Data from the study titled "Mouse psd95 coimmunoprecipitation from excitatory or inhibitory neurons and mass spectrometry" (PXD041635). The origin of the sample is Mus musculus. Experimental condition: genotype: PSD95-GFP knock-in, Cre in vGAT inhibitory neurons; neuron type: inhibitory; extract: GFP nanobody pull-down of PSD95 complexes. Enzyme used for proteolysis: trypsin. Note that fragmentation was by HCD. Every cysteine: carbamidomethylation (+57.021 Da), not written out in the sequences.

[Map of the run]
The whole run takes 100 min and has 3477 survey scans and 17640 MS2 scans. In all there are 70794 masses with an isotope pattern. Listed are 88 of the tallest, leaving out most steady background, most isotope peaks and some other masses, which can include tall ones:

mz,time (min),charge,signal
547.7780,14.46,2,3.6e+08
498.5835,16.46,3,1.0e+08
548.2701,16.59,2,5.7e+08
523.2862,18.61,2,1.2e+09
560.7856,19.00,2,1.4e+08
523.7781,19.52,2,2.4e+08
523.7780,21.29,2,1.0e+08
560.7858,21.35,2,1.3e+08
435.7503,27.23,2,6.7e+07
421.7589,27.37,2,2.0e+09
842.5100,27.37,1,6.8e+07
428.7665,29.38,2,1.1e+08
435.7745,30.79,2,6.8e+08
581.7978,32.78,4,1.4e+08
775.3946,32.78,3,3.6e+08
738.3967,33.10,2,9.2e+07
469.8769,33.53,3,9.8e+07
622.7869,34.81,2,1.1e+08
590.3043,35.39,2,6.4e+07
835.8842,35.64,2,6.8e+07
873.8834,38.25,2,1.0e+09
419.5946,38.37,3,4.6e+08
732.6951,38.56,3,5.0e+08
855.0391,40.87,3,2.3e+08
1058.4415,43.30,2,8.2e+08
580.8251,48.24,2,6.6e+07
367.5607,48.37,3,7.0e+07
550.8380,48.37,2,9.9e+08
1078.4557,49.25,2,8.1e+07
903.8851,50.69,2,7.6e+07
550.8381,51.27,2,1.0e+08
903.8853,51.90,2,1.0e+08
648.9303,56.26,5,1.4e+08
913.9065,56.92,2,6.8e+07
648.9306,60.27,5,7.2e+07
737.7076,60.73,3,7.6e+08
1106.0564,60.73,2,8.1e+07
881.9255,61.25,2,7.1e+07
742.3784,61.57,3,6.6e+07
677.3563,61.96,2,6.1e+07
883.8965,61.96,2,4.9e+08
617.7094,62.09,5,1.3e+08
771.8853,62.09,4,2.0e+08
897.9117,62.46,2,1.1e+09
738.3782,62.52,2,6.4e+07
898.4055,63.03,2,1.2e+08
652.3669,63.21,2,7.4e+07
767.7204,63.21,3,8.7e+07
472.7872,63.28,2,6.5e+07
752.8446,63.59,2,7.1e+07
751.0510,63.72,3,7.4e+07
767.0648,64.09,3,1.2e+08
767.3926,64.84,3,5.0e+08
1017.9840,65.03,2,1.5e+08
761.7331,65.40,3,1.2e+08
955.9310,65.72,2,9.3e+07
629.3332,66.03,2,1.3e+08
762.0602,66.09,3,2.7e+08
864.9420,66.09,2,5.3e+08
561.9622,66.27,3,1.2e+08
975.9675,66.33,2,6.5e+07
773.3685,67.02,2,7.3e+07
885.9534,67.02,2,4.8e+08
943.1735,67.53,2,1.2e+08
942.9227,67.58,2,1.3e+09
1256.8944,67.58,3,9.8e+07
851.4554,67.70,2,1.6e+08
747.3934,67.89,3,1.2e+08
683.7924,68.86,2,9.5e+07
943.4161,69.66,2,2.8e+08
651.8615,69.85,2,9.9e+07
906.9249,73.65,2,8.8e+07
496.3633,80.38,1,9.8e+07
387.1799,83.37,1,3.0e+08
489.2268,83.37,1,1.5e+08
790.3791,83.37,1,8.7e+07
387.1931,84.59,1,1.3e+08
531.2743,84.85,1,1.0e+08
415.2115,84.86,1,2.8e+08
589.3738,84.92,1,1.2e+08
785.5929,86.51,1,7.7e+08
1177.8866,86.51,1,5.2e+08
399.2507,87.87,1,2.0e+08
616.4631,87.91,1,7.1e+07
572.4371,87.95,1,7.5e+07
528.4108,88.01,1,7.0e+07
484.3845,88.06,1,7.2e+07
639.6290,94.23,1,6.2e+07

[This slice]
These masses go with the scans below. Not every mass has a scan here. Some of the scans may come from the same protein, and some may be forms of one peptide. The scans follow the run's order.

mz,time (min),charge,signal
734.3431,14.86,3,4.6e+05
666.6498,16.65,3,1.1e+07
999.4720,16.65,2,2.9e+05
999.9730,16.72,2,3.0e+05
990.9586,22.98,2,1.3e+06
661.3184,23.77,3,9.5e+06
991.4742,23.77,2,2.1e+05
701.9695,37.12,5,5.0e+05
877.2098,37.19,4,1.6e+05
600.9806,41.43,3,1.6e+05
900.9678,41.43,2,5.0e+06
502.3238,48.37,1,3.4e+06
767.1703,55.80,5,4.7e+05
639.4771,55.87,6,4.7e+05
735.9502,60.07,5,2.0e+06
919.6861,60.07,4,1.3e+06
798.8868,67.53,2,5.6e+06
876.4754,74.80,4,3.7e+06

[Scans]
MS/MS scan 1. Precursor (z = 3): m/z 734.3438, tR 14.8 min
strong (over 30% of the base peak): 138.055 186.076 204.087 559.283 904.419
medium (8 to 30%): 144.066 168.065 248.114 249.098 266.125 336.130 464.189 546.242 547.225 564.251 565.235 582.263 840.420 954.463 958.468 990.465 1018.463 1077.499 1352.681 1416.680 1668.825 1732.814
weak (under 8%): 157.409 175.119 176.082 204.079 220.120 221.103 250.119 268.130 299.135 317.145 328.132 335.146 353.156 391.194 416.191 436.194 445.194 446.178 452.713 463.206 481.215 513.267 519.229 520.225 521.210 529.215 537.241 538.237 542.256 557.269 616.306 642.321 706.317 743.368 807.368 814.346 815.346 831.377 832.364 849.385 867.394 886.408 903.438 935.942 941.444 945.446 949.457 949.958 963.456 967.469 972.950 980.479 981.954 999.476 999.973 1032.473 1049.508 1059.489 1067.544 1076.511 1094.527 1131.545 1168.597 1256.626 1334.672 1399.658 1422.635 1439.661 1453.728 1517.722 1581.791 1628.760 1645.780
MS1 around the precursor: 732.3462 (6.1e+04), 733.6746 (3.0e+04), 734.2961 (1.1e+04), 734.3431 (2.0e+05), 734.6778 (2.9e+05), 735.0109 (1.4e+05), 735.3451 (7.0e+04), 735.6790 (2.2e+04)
Suggested sequence: QHSQTPSTLNPTM(ox)PASER and O-linked sugar of composition HexNAc1 (+203.079 Da), position not fixed by the fragments [strong, 90%]
Protein: Ras/Rap GTPase-activating protein SynGAP (Syngap1, F6SEU4)
Ions assigned: 138.055: HexNAc fragment; 144.066: HexNAc fragment; 168.065: HexNAc-2H2O; 175.119: y1; 186.076: HexNAc-H2O; 204.087: HexNAc; 248.114: b2-H2O; 249.098: b2-NH3; 266.125: b2; 299.135: int SQT-H2O; 317.145: int SQT; 335.146: b3-H2O; 336.130: b3-NH3; 353.156: b3; 391.194: y3; 452.713: y8 2+; 463.206: b4-H2O; 464.189: b4-NH3; 481.215: b4; 513.267: int PSTLN; 542.256: y5-NH3; 557.269: y10-H2O 2+; 559.283: y5; 564.251: b5-H2O; 565.235: b5-NH3; 582.263: b5; 642.321: y6-CH4SO; 706.317: y6; 743.368: y7-CH4SO; 807.368: y7; 840.420: y8-CH4SO; 849.385: b8-H2O; 867.394: b8; 886.408: y8-H2O; 904.419: y8; 954.463: y9-CH4SO; 963.456: b9-NH3; 980.479: b9; 999.476: Y0 2+; 999.973: Y0 2+ iso1; 1018.463: y9; 1067.544: y10-CH4SO; 1076.511: b10-H2O; 1077.499: b10-NH3; 1094.527: b10; 1131.545: y10; 1168.597: y11-CH4SO; 1352.681: y13-CH4SO; 1399.658: y13-NH3; 1416.680: y13; 1422.635: b13-NH3; 1439.661: b13; 1453.728: y14-CH4SO; 1517.722: y14; 1581.791: y15-CH4SO; 1628.760: y15-NH3; 1645.780: y15; 1668.825: y16-CH4SO; 1732.814: y16

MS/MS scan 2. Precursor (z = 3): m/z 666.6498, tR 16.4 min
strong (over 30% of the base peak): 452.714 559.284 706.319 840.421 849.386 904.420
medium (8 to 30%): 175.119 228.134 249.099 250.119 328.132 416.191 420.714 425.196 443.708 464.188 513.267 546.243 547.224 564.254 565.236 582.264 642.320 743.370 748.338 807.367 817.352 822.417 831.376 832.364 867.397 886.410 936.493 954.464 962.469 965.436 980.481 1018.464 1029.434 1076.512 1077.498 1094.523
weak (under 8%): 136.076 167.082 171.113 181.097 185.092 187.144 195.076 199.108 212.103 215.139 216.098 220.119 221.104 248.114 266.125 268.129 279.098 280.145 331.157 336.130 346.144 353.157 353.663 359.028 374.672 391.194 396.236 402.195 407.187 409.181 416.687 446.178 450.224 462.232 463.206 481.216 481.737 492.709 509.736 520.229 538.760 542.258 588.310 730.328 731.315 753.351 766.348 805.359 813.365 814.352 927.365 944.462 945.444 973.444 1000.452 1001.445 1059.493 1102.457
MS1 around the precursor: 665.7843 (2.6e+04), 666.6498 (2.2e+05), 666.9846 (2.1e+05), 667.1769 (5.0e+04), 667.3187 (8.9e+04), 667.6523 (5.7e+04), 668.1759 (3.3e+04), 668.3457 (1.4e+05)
Suggested sequence: QHSQTPSTLNPTM(ox)PASER [very strong, 99%]
Protein: Ras/Rap GTPase-activating protein SynGAP (Syngap1, F6SEU4)
Ions assigned: 167.082: int PS-H2O; 171.113: int TP-CO; 175.119: y1; 181.097: int TP-H2O; 185.092: int PS; 187.144: int TL-CO; 199.108: int TP; 212.103: int NP; 215.139: int TL; 216.098: int SQ; 228.134: int LN; 248.114: b2-H2O; 249.099: b2-NH3; 266.125: b2; 280.145: y5 2+; 328.132: int PTM(ox)-H2O; 331.157: b6-H2O 2+; 336.130: b3-NH3; 346.144: int PTM(ox); 353.157: b3; 353.663: y6 2+; 374.672: b7-H2O 2+; 391.194: y3; 420.714: y8-CH4SO 2+; 425.196: b8-H2O 2+; 443.708: y8-H2O 2+; 452.714: y8 2+; 462.232: y4; 463.206: b4-H2O; 464.188: b4-NH3; 481.216: b4; 481.737: b9-H2O 2+; 509.736: y9 2+; 513.267: int PSTLN; 538.760: b10-H2O 2+; 542.258: y5-NH3; 559.284: y5; 564.254: b5-H2O; 565.236: b5-NH3; 582.264: b5; 642.320: y6-CH4SO; 706.319: y6; 743.370: y7-CH4SO; 748.338: b7-H2O; 766.348: b7; 807.367: y7; 840.421: y8-CH4SO; 849.386: b8-H2O; 867.397: b8; 886.410: y8-H2O; 904.420: y8; 954.464: y9-CH4SO; 962.469: b9-H2O; 980.481: b9; 1000.452: y9-H2O; 1001.445: y9-NH3; 1018.464: y9; 1076.512: b10-H2O; 1077.498: b10-NH3; 1094.523: b10

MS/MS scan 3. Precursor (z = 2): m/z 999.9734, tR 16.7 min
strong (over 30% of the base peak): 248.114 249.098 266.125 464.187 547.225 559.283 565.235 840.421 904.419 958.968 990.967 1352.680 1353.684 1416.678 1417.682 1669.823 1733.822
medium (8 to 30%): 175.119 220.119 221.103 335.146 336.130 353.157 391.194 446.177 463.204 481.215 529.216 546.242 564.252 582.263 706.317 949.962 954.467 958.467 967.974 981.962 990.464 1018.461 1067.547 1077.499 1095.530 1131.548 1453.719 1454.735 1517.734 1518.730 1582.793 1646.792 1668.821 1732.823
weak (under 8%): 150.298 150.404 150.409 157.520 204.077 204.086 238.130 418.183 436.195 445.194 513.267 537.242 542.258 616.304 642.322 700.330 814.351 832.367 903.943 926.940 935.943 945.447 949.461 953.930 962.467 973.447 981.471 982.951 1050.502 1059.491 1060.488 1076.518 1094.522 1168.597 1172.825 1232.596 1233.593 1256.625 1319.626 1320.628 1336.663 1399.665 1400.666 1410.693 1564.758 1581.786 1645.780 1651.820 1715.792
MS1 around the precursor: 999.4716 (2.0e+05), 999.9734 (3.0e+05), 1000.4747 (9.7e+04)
Suggested sequence: QHSQTPSTLNPTM(ox)PASER at M+1 [very strong, 98%]
Protein: Ras/Rap GTPase-activating protein SynGAP (Syngap1, F6SEU4)
Ions assigned: 175.119: y1; 238.130: a2; 248.114: b2-H2O; 249.098: b2-NH3; 266.125: b2; 335.146: b3-H2O; 336.130: b3-NH3; 353.157: b3; 391.194: y3; 463.204: b4-H2O; 464.187: b4-NH3; 481.215: b4; 513.267: int PSTLN; 542.258: y5-NH3; 559.283: y5; 564.252: b5-H2O; 565.235: b5-NH3; 582.263: b5; 642.322: y6-CH4SO; 700.330: y13-NH3 2+; 706.317: y6; 840.421: y8-CH4SO; 904.419: y8; 954.467: y9-CH4SO; 962.467: b9-H2O; 990.464: p-H2O 2+; 990.967: p-H2O 2+ iso1; 1018.461: y9; 1067.547: y10-CH4SO; 1076.518: b10-H2O; 1077.499: b10-NH3; 1094.522: b10; 1095.530: b10 iso1; 1131.548: y10; 1168.597: y11-CH4SO; 1232.596: y11; 1233.593: y11 iso1; 1319.626: y12; 1320.628: y12 iso1; 1352.680: y13-CH4SO; 1353.684: y13-CH4SO iso1; 1416.678: y13; 1417.682: y13 iso1; 1453.719: y14-CH4SO; 1517.734: y14; 1518.730: y14 iso1; 1581.786: y15-CH4SO; 1582.793: y15-CH4SO iso1; 1645.780: y15; 1646.792: y15 iso1; 1668.821: y16-CH4SO; 1669.823: y16-CH4SO iso1; 1715.792: y16-NH3; 1732.823: y16; 1733.822: y16 iso1

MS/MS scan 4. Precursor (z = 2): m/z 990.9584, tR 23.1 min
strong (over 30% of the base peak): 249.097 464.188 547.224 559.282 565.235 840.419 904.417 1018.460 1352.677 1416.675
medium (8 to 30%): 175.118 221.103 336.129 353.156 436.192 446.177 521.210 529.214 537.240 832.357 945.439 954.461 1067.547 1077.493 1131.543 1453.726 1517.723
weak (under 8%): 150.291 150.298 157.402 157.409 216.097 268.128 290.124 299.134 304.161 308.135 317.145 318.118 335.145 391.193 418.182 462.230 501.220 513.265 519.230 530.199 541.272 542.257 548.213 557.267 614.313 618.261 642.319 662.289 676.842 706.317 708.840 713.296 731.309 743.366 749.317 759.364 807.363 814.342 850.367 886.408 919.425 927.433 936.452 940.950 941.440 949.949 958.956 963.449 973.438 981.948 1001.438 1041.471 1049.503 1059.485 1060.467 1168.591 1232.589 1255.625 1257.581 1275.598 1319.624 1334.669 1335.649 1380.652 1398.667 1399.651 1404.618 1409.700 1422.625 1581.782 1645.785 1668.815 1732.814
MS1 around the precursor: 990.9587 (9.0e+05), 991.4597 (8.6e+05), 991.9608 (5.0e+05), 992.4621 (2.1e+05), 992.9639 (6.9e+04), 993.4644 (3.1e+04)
Compared with scan 2, the neutral mass is about 17.03 Da lighter. Shared peaks include that scan's y1, y3, y4, y5, y6, y7, y8 and y9. Shifted by that mass: that scan's b2 to 249.097, b3 to 336.129, b4 to 464.188, b5 to 565.235, b7 to 749.317.
Suggested sequence: (pyro)-QHSQTPSTLNPTM(ox)PASER [very strong, 99%]
Protein: Ras/Rap GTPase-activating protein SynGAP (Syngap1, F6SEU4)
Ions assigned: 175.118: y1; 216.097: int SQ; 221.103: a2; 249.097: b2; 299.134: int SQT-H2O; 304.161: y2; 308.135: a3; 317.145: int SQT; 318.118: b3-H2O; 335.145: int HSQ-H2O; 336.129: b3; 353.156: int HSQ; 391.193: y3; 436.192: a4; 446.177: b4-H2O; 462.230: y4; 464.188: b4; 501.220: y9-NH3 2+; 513.265: int PSTLN; 537.240: a5; 541.272: y5-H2O; 542.257: y5-NH3; 547.224: b5-H2O; 548.213: b5-NH3; 557.267: y10-H2O 2+; 559.282: y5; 565.235: b5; 642.319: y6-CH4SO; 662.289: b6; 676.842: y13-CH4SO 2+; 706.317: y6; 708.840: y13 2+; 731.309: b7-H2O; 743.366: y7-CH4SO; 749.317: b7; 759.364: y14 2+; 807.363: y7; 832.357: b8-H2O; 840.419: y8-CH4SO; 850.367: b8; 886.408: y8-H2O; 904.417: y8; 945.439: b9-H2O; 954.461: y9-CH4SO; 958.956: p-CH4SO 2+; 963.449: b9; 981.948: p-H2O 2+; 1001.438: y9-NH3; 1018.460: y9; 1049.503: a10; 1059.485: b10-H2O; 1060.467: b10-NH3; 1067.547: y10-CH4SO; 1077.493: b10; 1131.543: y10; 1168.591: y11-CH4SO; 1232.589: y11; 1255.625: y12-CH4SO; 1257.581: b12-H2O; 1275.598: b12; 1319.624: y12; 1352.677: y13-CH4SO; 1398.667: y13-H2O; 1399.651: y13-NH3; 1404.618: b13-H2O; 1416.675: y13; 1422.625: b13; 1453.726: y14-CH4SO; 1517.723: y14; 1581.782: y15-CH4SO; 1645.785: y15; 1668.815: y16-CH4SO; 1732.814: y16

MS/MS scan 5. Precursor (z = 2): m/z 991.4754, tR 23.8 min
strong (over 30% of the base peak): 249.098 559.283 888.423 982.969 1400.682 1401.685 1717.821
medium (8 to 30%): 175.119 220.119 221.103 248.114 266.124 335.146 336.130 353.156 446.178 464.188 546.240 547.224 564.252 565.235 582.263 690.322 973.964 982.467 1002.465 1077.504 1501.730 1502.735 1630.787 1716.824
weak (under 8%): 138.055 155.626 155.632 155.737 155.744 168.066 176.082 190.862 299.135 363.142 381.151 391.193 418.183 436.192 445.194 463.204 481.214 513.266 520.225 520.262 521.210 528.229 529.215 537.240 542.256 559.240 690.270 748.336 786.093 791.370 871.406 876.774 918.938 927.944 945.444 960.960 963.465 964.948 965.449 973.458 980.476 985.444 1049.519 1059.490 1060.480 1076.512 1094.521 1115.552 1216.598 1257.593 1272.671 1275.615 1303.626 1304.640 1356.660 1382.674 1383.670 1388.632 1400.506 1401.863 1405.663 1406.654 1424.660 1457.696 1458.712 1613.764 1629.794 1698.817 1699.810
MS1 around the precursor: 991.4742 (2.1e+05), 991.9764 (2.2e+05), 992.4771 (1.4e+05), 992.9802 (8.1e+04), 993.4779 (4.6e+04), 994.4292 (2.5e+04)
Against scan 2, this peptide measures about 15.99 Da lighter. Recurring here: that scan's b3, b4, b5, b9, b10, y1, y3 and y5. Moved by the same mass: that scan's y6 to 690.322, y7 to 791.370, y8 to 888.423, y9 to 1002.465.
Suggested sequence: QHSQTPSTLNPTMPASER [very strong, 99%]
Protein: Ras/Rap GTPase-activating protein SynGAP (Syngap1, F6SEU4)
Ions assigned: 175.119: y1; 248.114: b2-H2O; 249.098: b2-NH3; 266.124: b2; 335.146: b3-H2O; 336.130: b3-NH3; 353.156: b3; 391.193: y3; 463.204: b4-H2O; 464.188: b4-NH3; 481.214: b4; 513.266: int PSTLN; 542.256: y5-NH3; 559.283: y5; 564.252: b5-H2O; 565.235: b5-NH3; 582.263: b5; 690.322: y6; 748.336: b7-H2O; 791.370: y7; 888.423: y8; 918.938: y17-NH3 2+; 980.476: b9; 982.467: p-H2O 2+; 985.444: y9-NH3; 1002.465: y9; 1076.512: b10-H2O; 1077.504: b10-NH3; 1094.521: b10; 1115.552: y10; 1216.598: y11; 1303.626: y12; 1304.640: y12 iso1; 1382.674: y13-H2O; 1400.682: y13; 1401.685: y13 iso1; 1405.663: b13-H2O; 1501.730: y14; 1502.735: y14 iso1; 1629.794: y15; 1630.787: y15 iso1; 1698.817: y16-H2O; 1716.824: y16

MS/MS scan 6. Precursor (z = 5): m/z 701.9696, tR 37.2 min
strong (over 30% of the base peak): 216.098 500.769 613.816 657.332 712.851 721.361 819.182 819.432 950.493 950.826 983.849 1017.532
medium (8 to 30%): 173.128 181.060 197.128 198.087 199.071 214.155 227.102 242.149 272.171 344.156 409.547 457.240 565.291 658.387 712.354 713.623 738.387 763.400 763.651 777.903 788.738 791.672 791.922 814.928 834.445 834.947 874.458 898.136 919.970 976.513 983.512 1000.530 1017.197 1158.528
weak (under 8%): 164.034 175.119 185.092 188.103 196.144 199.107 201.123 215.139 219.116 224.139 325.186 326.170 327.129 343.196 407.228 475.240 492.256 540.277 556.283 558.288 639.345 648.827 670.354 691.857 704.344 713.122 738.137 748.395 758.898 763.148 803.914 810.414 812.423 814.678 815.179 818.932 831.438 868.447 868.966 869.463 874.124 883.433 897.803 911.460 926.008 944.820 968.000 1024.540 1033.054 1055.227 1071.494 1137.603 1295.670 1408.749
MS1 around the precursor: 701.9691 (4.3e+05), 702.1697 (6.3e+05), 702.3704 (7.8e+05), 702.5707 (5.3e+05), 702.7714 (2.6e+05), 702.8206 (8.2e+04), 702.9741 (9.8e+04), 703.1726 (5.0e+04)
Suggested sequence: SQQLTVSAAQKPRPSSGN(deam)LLQSPEPSYGPARPR [strong, 85%] or SQQLTVSAAQ(deam)KPRPSSGNLLQSPEPSYGPARPR [very weak, 5%]
Protein: Ras/Rap GTPase-activating protein SynGAP (Syngap1, F6SEU4)
Ions assigned, taking the likeliest candidate: 173.128: int TV-CO; 175.119: y1; 185.092: int PS; 188.103: a2; 197.128: int LT-H2O; 198.087: b2-H2O; 199.071: b2-NH3; 199.107: int PE-CO; 201.123: int TV; 214.155: int QL-CO; 215.139: int LT; 216.098: b2; 227.102: int PE; 242.149: int QL; 272.171: y2; 325.186: int QLT-H2O; 327.129: b3-NH3; 343.196: int QLT; 344.156: b3; 409.547: y11 3+; 457.240: b4; 492.256: y9-NH3 2+; 500.769: y9 2+; 540.277: b5-H2O; 556.283: y10-H2O 2+; 558.288: b5; 565.291: y10 2+; 613.816: y11 2+; 639.345: b6-H2O; 657.332: y12 2+; 712.354: y13-H2O 2+; 712.851: y13-NH3 2+; 721.361: y13 2+; 777.903: y14 2+; 788.738: y22 3+; 831.438: y23 3+; 834.445: y15 2+; 834.947: y15 2+ iso1; 868.447: b25 3+; 874.124: y24 3+; 897.803: y25 3+; 911.460: b18-NH3 2+; 919.970: b18 2+; 950.493: y27 3+; 950.826: y27 3+ iso1; 968.000: b19-NH3 2+; 976.513: b19 2+; 983.512: y28 3+; 983.849: y28 3+ iso1; 1000.530: y9; 1017.197: y29 3+; 1024.540: b20-NH3 2+; 1033.054: b20 2+

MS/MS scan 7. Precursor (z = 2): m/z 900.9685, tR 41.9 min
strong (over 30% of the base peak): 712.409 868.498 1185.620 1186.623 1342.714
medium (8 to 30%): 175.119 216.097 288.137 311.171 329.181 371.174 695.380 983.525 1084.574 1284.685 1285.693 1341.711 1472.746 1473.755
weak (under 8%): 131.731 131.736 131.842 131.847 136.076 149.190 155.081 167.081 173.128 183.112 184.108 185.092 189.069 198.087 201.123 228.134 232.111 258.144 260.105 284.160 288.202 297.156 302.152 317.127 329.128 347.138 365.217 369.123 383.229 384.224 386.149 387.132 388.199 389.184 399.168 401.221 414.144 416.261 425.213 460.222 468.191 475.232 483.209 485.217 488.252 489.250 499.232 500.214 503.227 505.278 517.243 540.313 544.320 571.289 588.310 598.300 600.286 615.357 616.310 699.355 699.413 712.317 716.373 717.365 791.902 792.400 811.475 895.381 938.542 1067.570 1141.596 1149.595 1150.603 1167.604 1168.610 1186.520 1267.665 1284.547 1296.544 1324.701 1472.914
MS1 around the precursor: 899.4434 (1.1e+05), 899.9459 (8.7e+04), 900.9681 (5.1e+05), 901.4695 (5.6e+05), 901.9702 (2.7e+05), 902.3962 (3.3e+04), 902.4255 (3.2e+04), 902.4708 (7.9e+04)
Suggested sequence: LSQMGVTTDGVPAQQLR [very strong, 99%]
Protein: Ras/Rap GTPase-activating protein SynGAP (Syngap1, F6SEU4)
Ions assigned: 173.128: a2; 175.119: y1; 183.112: b2-H2O; 189.069: int MG; 198.087: int SQ-H2O; 201.123: b2; 216.097: int SQ; 232.111: int QM-CO; 258.144: int GVT; 260.105: int QM; 288.137: int MGV; 288.202: y2; 297.156: int PAQ; 311.171: b3-H2O; 317.127: int QMG; 329.128: int SQM-H2O; 329.181: b3; 347.138: int SQM; 389.184: int MGVT; 416.261: y3; 425.213: int PAQQ; 460.222: b4; 489.250: a5; 499.232: b5-H2O; 500.214: b5-NH3; 517.243: b5; 544.320: y4; 598.300: b6-H2O; 615.357: y5; 616.310: b6; 695.380: y6-NH3; 699.355: b7-H2O; 712.409: y6; 717.365: b7; 791.902: y15-H2O 2+; 792.400: y15-NH3 2+; 811.475: y7; 868.498: y8; 983.525: y9; 1084.574: y10; 1167.604: y11-H2O; 1185.620: y11; 1186.623: y11 iso1; 1267.665: y12-NH3; 1284.685: y12; 1285.693: y12 iso1; 1341.711: y13; 1342.714: y13 iso1; 1472.746: y14

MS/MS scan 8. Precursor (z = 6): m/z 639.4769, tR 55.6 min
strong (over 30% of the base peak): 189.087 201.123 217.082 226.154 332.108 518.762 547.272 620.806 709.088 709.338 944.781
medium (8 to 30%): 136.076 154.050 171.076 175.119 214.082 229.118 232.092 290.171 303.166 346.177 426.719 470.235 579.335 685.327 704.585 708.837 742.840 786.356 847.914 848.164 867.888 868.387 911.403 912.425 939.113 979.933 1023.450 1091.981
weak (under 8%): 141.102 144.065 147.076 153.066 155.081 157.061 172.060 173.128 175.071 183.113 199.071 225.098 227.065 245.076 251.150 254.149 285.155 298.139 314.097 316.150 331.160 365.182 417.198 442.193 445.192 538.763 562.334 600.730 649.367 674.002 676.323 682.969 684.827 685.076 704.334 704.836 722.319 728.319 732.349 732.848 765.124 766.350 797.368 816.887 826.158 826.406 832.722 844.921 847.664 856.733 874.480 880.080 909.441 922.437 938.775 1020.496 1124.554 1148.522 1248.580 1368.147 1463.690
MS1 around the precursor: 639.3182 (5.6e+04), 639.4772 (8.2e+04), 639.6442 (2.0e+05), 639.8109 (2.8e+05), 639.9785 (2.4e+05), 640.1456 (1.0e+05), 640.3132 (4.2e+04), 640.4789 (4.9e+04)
Suggested sequence: SEDLSSGVPKPPAASILHSHSYSDEFGPSGTDFTRR [very strong, 99%]
Protein: Ras/Rap GTPase-activating protein SynGAP (Syngap1, F6SEU4)
Ions assigned: 136.076: Imm-Y; 147.076: int SS-CO; 155.081: int GP; 157.061: int SS-H2O; 173.128: int LS-CO; 175.071: int SS; 175.119: y1; 183.113: int LS-H2O; 189.087: a2; 199.071: b2-H2O; 201.123: int LS; 214.082: int SSG-H2O; 217.082: b2; 225.098: int HS; 226.154: int PK; 227.065: int ED-H2O; 229.118: int DL; 232.092: int SSG; 245.076: int ED; 251.150: int LH; 254.149: int GVP; 290.171: y4 2+; 298.139: int DLS-H2O; 314.097: b3-H2O; 316.150: int DLS; 331.160: int SSGV; 332.108: b3; 346.177: y9 3+; 365.182: y10 3+; 417.198: a4; 426.719: y7 2+; 445.192: b4; 470.235: y8 2+; 518.762: y9 2+; 538.763: y10-NH3 2+; 547.272: y10 2+; 562.334: int PKPPAA; 579.335: y4; 620.806: y11 2+; 676.323: y12-H2O 2+; 685.327: y12 2+; 728.319: y19 3+; 742.840: y13 2+; 786.356: y14 2+; 832.722: y22 3+; 867.888: y15 2+; 868.387: y15 2+ iso1; 880.080: y24 3+; 911.403: y16 2+; 912.425: y25 3+; 922.437: y8-NH3; 944.781: y26 3+; 979.933: y17 2+; 1023.450: y18 2+; 1091.981: y19 2+; 1148.522: y20 2+; 1248.580: y22 2+; 1368.147: y25 2+

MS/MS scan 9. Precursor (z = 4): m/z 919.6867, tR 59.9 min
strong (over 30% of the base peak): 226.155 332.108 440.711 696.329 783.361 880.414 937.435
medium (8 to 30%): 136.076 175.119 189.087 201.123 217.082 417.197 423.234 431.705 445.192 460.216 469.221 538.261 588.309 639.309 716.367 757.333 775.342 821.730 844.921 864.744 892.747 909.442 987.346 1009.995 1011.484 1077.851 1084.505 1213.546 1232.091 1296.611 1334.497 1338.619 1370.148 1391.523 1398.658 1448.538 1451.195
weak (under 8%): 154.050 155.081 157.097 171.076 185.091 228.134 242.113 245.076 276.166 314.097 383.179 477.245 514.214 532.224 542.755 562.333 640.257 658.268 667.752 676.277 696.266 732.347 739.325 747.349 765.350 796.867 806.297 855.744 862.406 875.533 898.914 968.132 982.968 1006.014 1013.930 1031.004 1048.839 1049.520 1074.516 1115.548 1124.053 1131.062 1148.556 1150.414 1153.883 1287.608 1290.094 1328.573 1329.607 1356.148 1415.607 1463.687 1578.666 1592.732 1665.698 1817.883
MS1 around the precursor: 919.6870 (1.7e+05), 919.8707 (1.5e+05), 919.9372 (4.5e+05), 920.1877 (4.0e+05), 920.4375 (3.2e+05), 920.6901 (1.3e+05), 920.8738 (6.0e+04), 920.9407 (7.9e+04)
Relative to scan 8, the neutral mass is about 156.10 Da lighter. Shared peaks include that scan's b2, b3, b4 and y1. Moved by the same mass, divided by the ion's charge: that scan's y4 to 423.234 (y3 here), y9 2+ to 440.711 (y8 2+ here), y10 2+ to 469.221 (y9 2+ here), y11 2+ to 542.755 (y10 2+ here), y19 2+ to 1013.930 (y18 2+ here).
Suggested sequence: SEDLSSGVPKPPAASILHSHSYSDEFGPSGTDFTR [very strong, 99%]
Protein: Ras/Rap GTPase-activating protein SynGAP (Syngap1, F6SEU4)
Ions assigned: 136.076: Imm-Y; 155.081: int GP; 157.097: int GV; 175.119: y1; 185.091: int PS; 189.087: a2; 201.123: int LS; 217.082: b2; 226.155: int PK; 242.113: int GPS; 245.076: int ED; 276.166: y2; 314.097: b3-H2O; 332.108: b3; 383.179: y7-H2O 2+; 417.197: a4; 423.234: y3; 431.705: y8-H2O 2+; 440.711: y8 2+; 445.192: b4; 460.216: y9-H2O 2+; 469.221: y9 2+; 514.214: b5-H2O; 532.224: b5; 538.261: y4; 542.755: y10 2+; 562.333: int PKPPAA; 639.309: y5; 658.268: b7-H2O; 676.277: b7; 696.329: y6; 747.349: a8; 757.333: b8-H2O; 765.350: y7-H2O; 775.342: b8; 783.361: y7; 821.730: b24 3+; 862.406: y8-H2O; 864.744: b25 3+; 880.414: y8; 892.747: y25 3+; 937.435: y9; 1006.014: b20 2+; 1013.930: y18 2+; 1048.839: y30 3+; 1049.520: b21 2+; 1077.851: y31 3+; 1084.505: y10; 1115.548: y32 3+; 1131.062: b22 2+; 1153.883: y33 3+; 1213.546: y11; 1232.091: b24 2+; 1287.608: b25-H2O 2+; 1290.094: y24 2+; 1296.611: b25 2+; 1328.573: y12; 1329.607: y25-H2O 2+; 1338.619: y25 2+; 1370.148: b26 2+; 1398.658: b27 2+; 1415.607: y13; 1451.195: y27 2+; 1578.666: y14; 1665.698: y15

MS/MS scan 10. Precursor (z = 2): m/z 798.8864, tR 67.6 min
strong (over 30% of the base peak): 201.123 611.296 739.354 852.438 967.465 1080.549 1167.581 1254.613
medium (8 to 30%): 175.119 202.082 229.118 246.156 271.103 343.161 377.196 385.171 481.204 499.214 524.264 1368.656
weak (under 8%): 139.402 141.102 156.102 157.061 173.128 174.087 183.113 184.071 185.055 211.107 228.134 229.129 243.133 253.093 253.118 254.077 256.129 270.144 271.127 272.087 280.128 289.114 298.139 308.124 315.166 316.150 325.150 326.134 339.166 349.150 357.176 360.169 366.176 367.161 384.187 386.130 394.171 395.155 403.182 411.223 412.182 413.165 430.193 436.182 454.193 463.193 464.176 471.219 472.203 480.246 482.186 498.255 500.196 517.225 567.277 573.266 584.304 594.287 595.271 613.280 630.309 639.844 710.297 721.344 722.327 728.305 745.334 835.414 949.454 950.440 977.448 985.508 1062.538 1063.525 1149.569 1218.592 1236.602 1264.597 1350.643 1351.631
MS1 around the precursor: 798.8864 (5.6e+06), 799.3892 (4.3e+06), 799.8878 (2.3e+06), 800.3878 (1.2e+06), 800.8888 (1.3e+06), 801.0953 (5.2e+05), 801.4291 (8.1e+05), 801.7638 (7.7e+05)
Suggested sequence: DLNSSIDLQSFMAR [very strong, 99%]
Protein: Ras/Rap GTPase-activating protein SynGAP (Syngap1, F6SEU4)
Ions assigned: 174.087: int NS-CO; 175.119: y1; 184.071: int NS-H2O; 201.123: a2; 202.082: int NS; 211.107: b2-H2O; 228.134: int LN; 229.118: b2; 229.129: y2-NH3; 246.156: y2; 271.103: int NSS-H2O; 289.114: int NSS; 298.139: int SID-H2O; 315.166: a3; 316.150: int SID; 325.150: b3-H2O; 326.134: b3-NH3; 343.161: b3; 357.176: int DLQ; 360.169: y3-NH3; 377.196: y3; 403.182: int SSID; 412.182: b4-H2O; 413.165: b4-NH3; 430.193: b4; 499.214: b5-H2O; 500.196: b5-NH3; 517.225: b5; 524.264: y4; 611.296: y5; 613.280: b6-NH3; 630.309: b6; 721.344: y6-H2O; 722.327: y6-NH3; 728.305: b7-NH3; 739.354: y6; 745.334: b7; 835.414: y7-NH3; 852.438: y7; 949.454: y8-H2O; 950.440: y8-NH3; 967.465: y8; 1062.538: y9-H2O; 1063.525: y9-NH3; 1080.549: y9; 1149.569: y10-H2O; 1167.581: y10; 1236.602: y11-H2O; 1254.613: y11; 1350.643: y12-H2O; 1368.656: y12

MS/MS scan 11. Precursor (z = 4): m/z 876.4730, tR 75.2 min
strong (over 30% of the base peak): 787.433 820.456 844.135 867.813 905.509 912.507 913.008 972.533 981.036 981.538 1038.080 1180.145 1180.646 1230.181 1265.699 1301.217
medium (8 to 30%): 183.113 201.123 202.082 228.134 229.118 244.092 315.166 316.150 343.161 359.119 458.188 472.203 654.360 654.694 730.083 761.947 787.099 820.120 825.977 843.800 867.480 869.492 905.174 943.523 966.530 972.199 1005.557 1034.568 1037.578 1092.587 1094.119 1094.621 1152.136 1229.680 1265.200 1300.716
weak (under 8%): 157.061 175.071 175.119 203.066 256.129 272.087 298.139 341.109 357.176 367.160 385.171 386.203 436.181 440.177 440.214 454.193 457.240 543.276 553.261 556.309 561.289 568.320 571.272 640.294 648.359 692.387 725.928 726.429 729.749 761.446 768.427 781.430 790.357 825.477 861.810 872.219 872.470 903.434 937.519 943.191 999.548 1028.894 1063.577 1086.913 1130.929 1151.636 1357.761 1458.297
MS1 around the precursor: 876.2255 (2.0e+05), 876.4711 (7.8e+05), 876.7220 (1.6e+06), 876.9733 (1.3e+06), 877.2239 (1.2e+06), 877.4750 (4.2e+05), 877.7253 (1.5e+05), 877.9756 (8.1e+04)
Suggested sequence: LNSSSVSNLAAVGDLLHSSQ(deam)ASLTAALGLRPAPAGR [moderate, 80%]
Protein: Ras/Rap GTPase-activating protein SynGAP (Syngap1, F6SEU4), if the peptide is right
Ions assigned: 157.061: int SS-H2O; 175.071: int SS; 175.119: y1; 183.113: int SL-H2O; 201.123: int SL; 202.082: int NS; 228.134: b2; 229.118: int DL; 298.139: b3-NH3; 315.166: b3; 343.161: int AVGD; 385.171: b4-NH3; 386.203: int SNLA; 472.203: b5-NH3; 568.320: y6; 571.272: b6-NH3; 654.694: y20 3+; 692.387: y21 3+; 725.928: y15 2+; 726.429: y15 2+ iso1; 730.083: y22 3+; 761.446: y16 2+; 761.947: y16 2+ iso1; 768.427: y23 3+; 787.433: y24 3+; 820.456: y25 3+; 825.977: y17 2+; 844.135: y26 3+; 867.813: y27 3+; 869.492: y18 2+; 872.219: p-NH3 4+; 872.470: p-NH3 4+ iso1; 905.509: y28 3+; 913.008: y19 2+; 943.523: y29 3+; 972.533: y30 3+; 981.538: y20 2+; 1005.557: y31 3+; 1034.568: y32 3+; 1038.080: y21 2+; 1063.577: y33 3+; 1092.587: y34 3+; 1094.621: y22 2+; 1152.136: y23 2+; 1180.646: y24 2+; 1230.181: y25 2+; 1265.699: y26 2+; 1301.217: y27 2+; 1357.761: y28 2+; 1458.297: y30 2+

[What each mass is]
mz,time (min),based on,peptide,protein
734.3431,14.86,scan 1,QHSQTPSTLNPTM(ox)PASER with O-linked sugar of composition HexNAc1 (+203.079 Da); the site is not settled,Syngap1
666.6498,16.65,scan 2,QHSQTPSTLNPTM(ox)PASER,Syngap1
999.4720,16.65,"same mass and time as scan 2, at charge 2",QHSQTPSTLNPTM(ox)PASER,Syngap1
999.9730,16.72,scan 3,QHSQTPSTLNPTM(ox)PASER at M+1,Syngap1
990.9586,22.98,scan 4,(pyro)-QHSQTPSTLNPTM(ox)PASER,Syngap1
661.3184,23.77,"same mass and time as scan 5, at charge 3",QHSQTPSTLNPTMPASER,Syngap1
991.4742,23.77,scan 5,QHSQTPSTLNPTMPASER,Syngap1
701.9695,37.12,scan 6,SQQLTVSAAQKPRPSSGN(deam)LLQSPEPSYGPARPR (site uncertain),Syngap1
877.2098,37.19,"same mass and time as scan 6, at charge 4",SQQLTVSAAQKPRPSSGN(deam)LLQSPEPSYGPARPR (site uncertain),Syngap1
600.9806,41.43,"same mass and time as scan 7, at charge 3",LSQMGVTTDGVPAQQLR,Syngap1
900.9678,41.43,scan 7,LSQMGVTTDGVPAQQLR,Syngap1
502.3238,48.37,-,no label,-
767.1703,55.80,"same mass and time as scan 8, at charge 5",SEDLSSGVPKPPAASILHSHSYSDEFGPSGTDFTRR,Syngap1
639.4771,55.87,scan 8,SEDLSSGVPKPPAASILHSHSYSDEFGPSGTDFTRR,Syngap1
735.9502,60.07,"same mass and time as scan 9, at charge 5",SEDLSSGVPKPPAASILHSHSYSDEFGPSGTDFTR,Syngap1
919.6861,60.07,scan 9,SEDLSSGVPKPPAASILHSHSYSDEFGPSGTDFTR,Syngap1
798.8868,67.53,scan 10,DLNSSIDLQSFMAR,Syngap1
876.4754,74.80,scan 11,LNSSSVSNLAAVGDLLHSSQ(deam)ASLTAALGLRPAPAGR (uncertain),"Syngap1, if the peptide is right"

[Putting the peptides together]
- Scans 1, 2, 3, 4, 5, 6, 7, 8, 9 and 10: 6 peptides of Ras/Rap GTPase-activating protein SynGAP (Syngap1, F6SEU4). These scans cover residues 762-775, 906-922, 985-1020, 1070-1102 and 1133-1150 of its 1340 residues. Scan 11 may belong here too.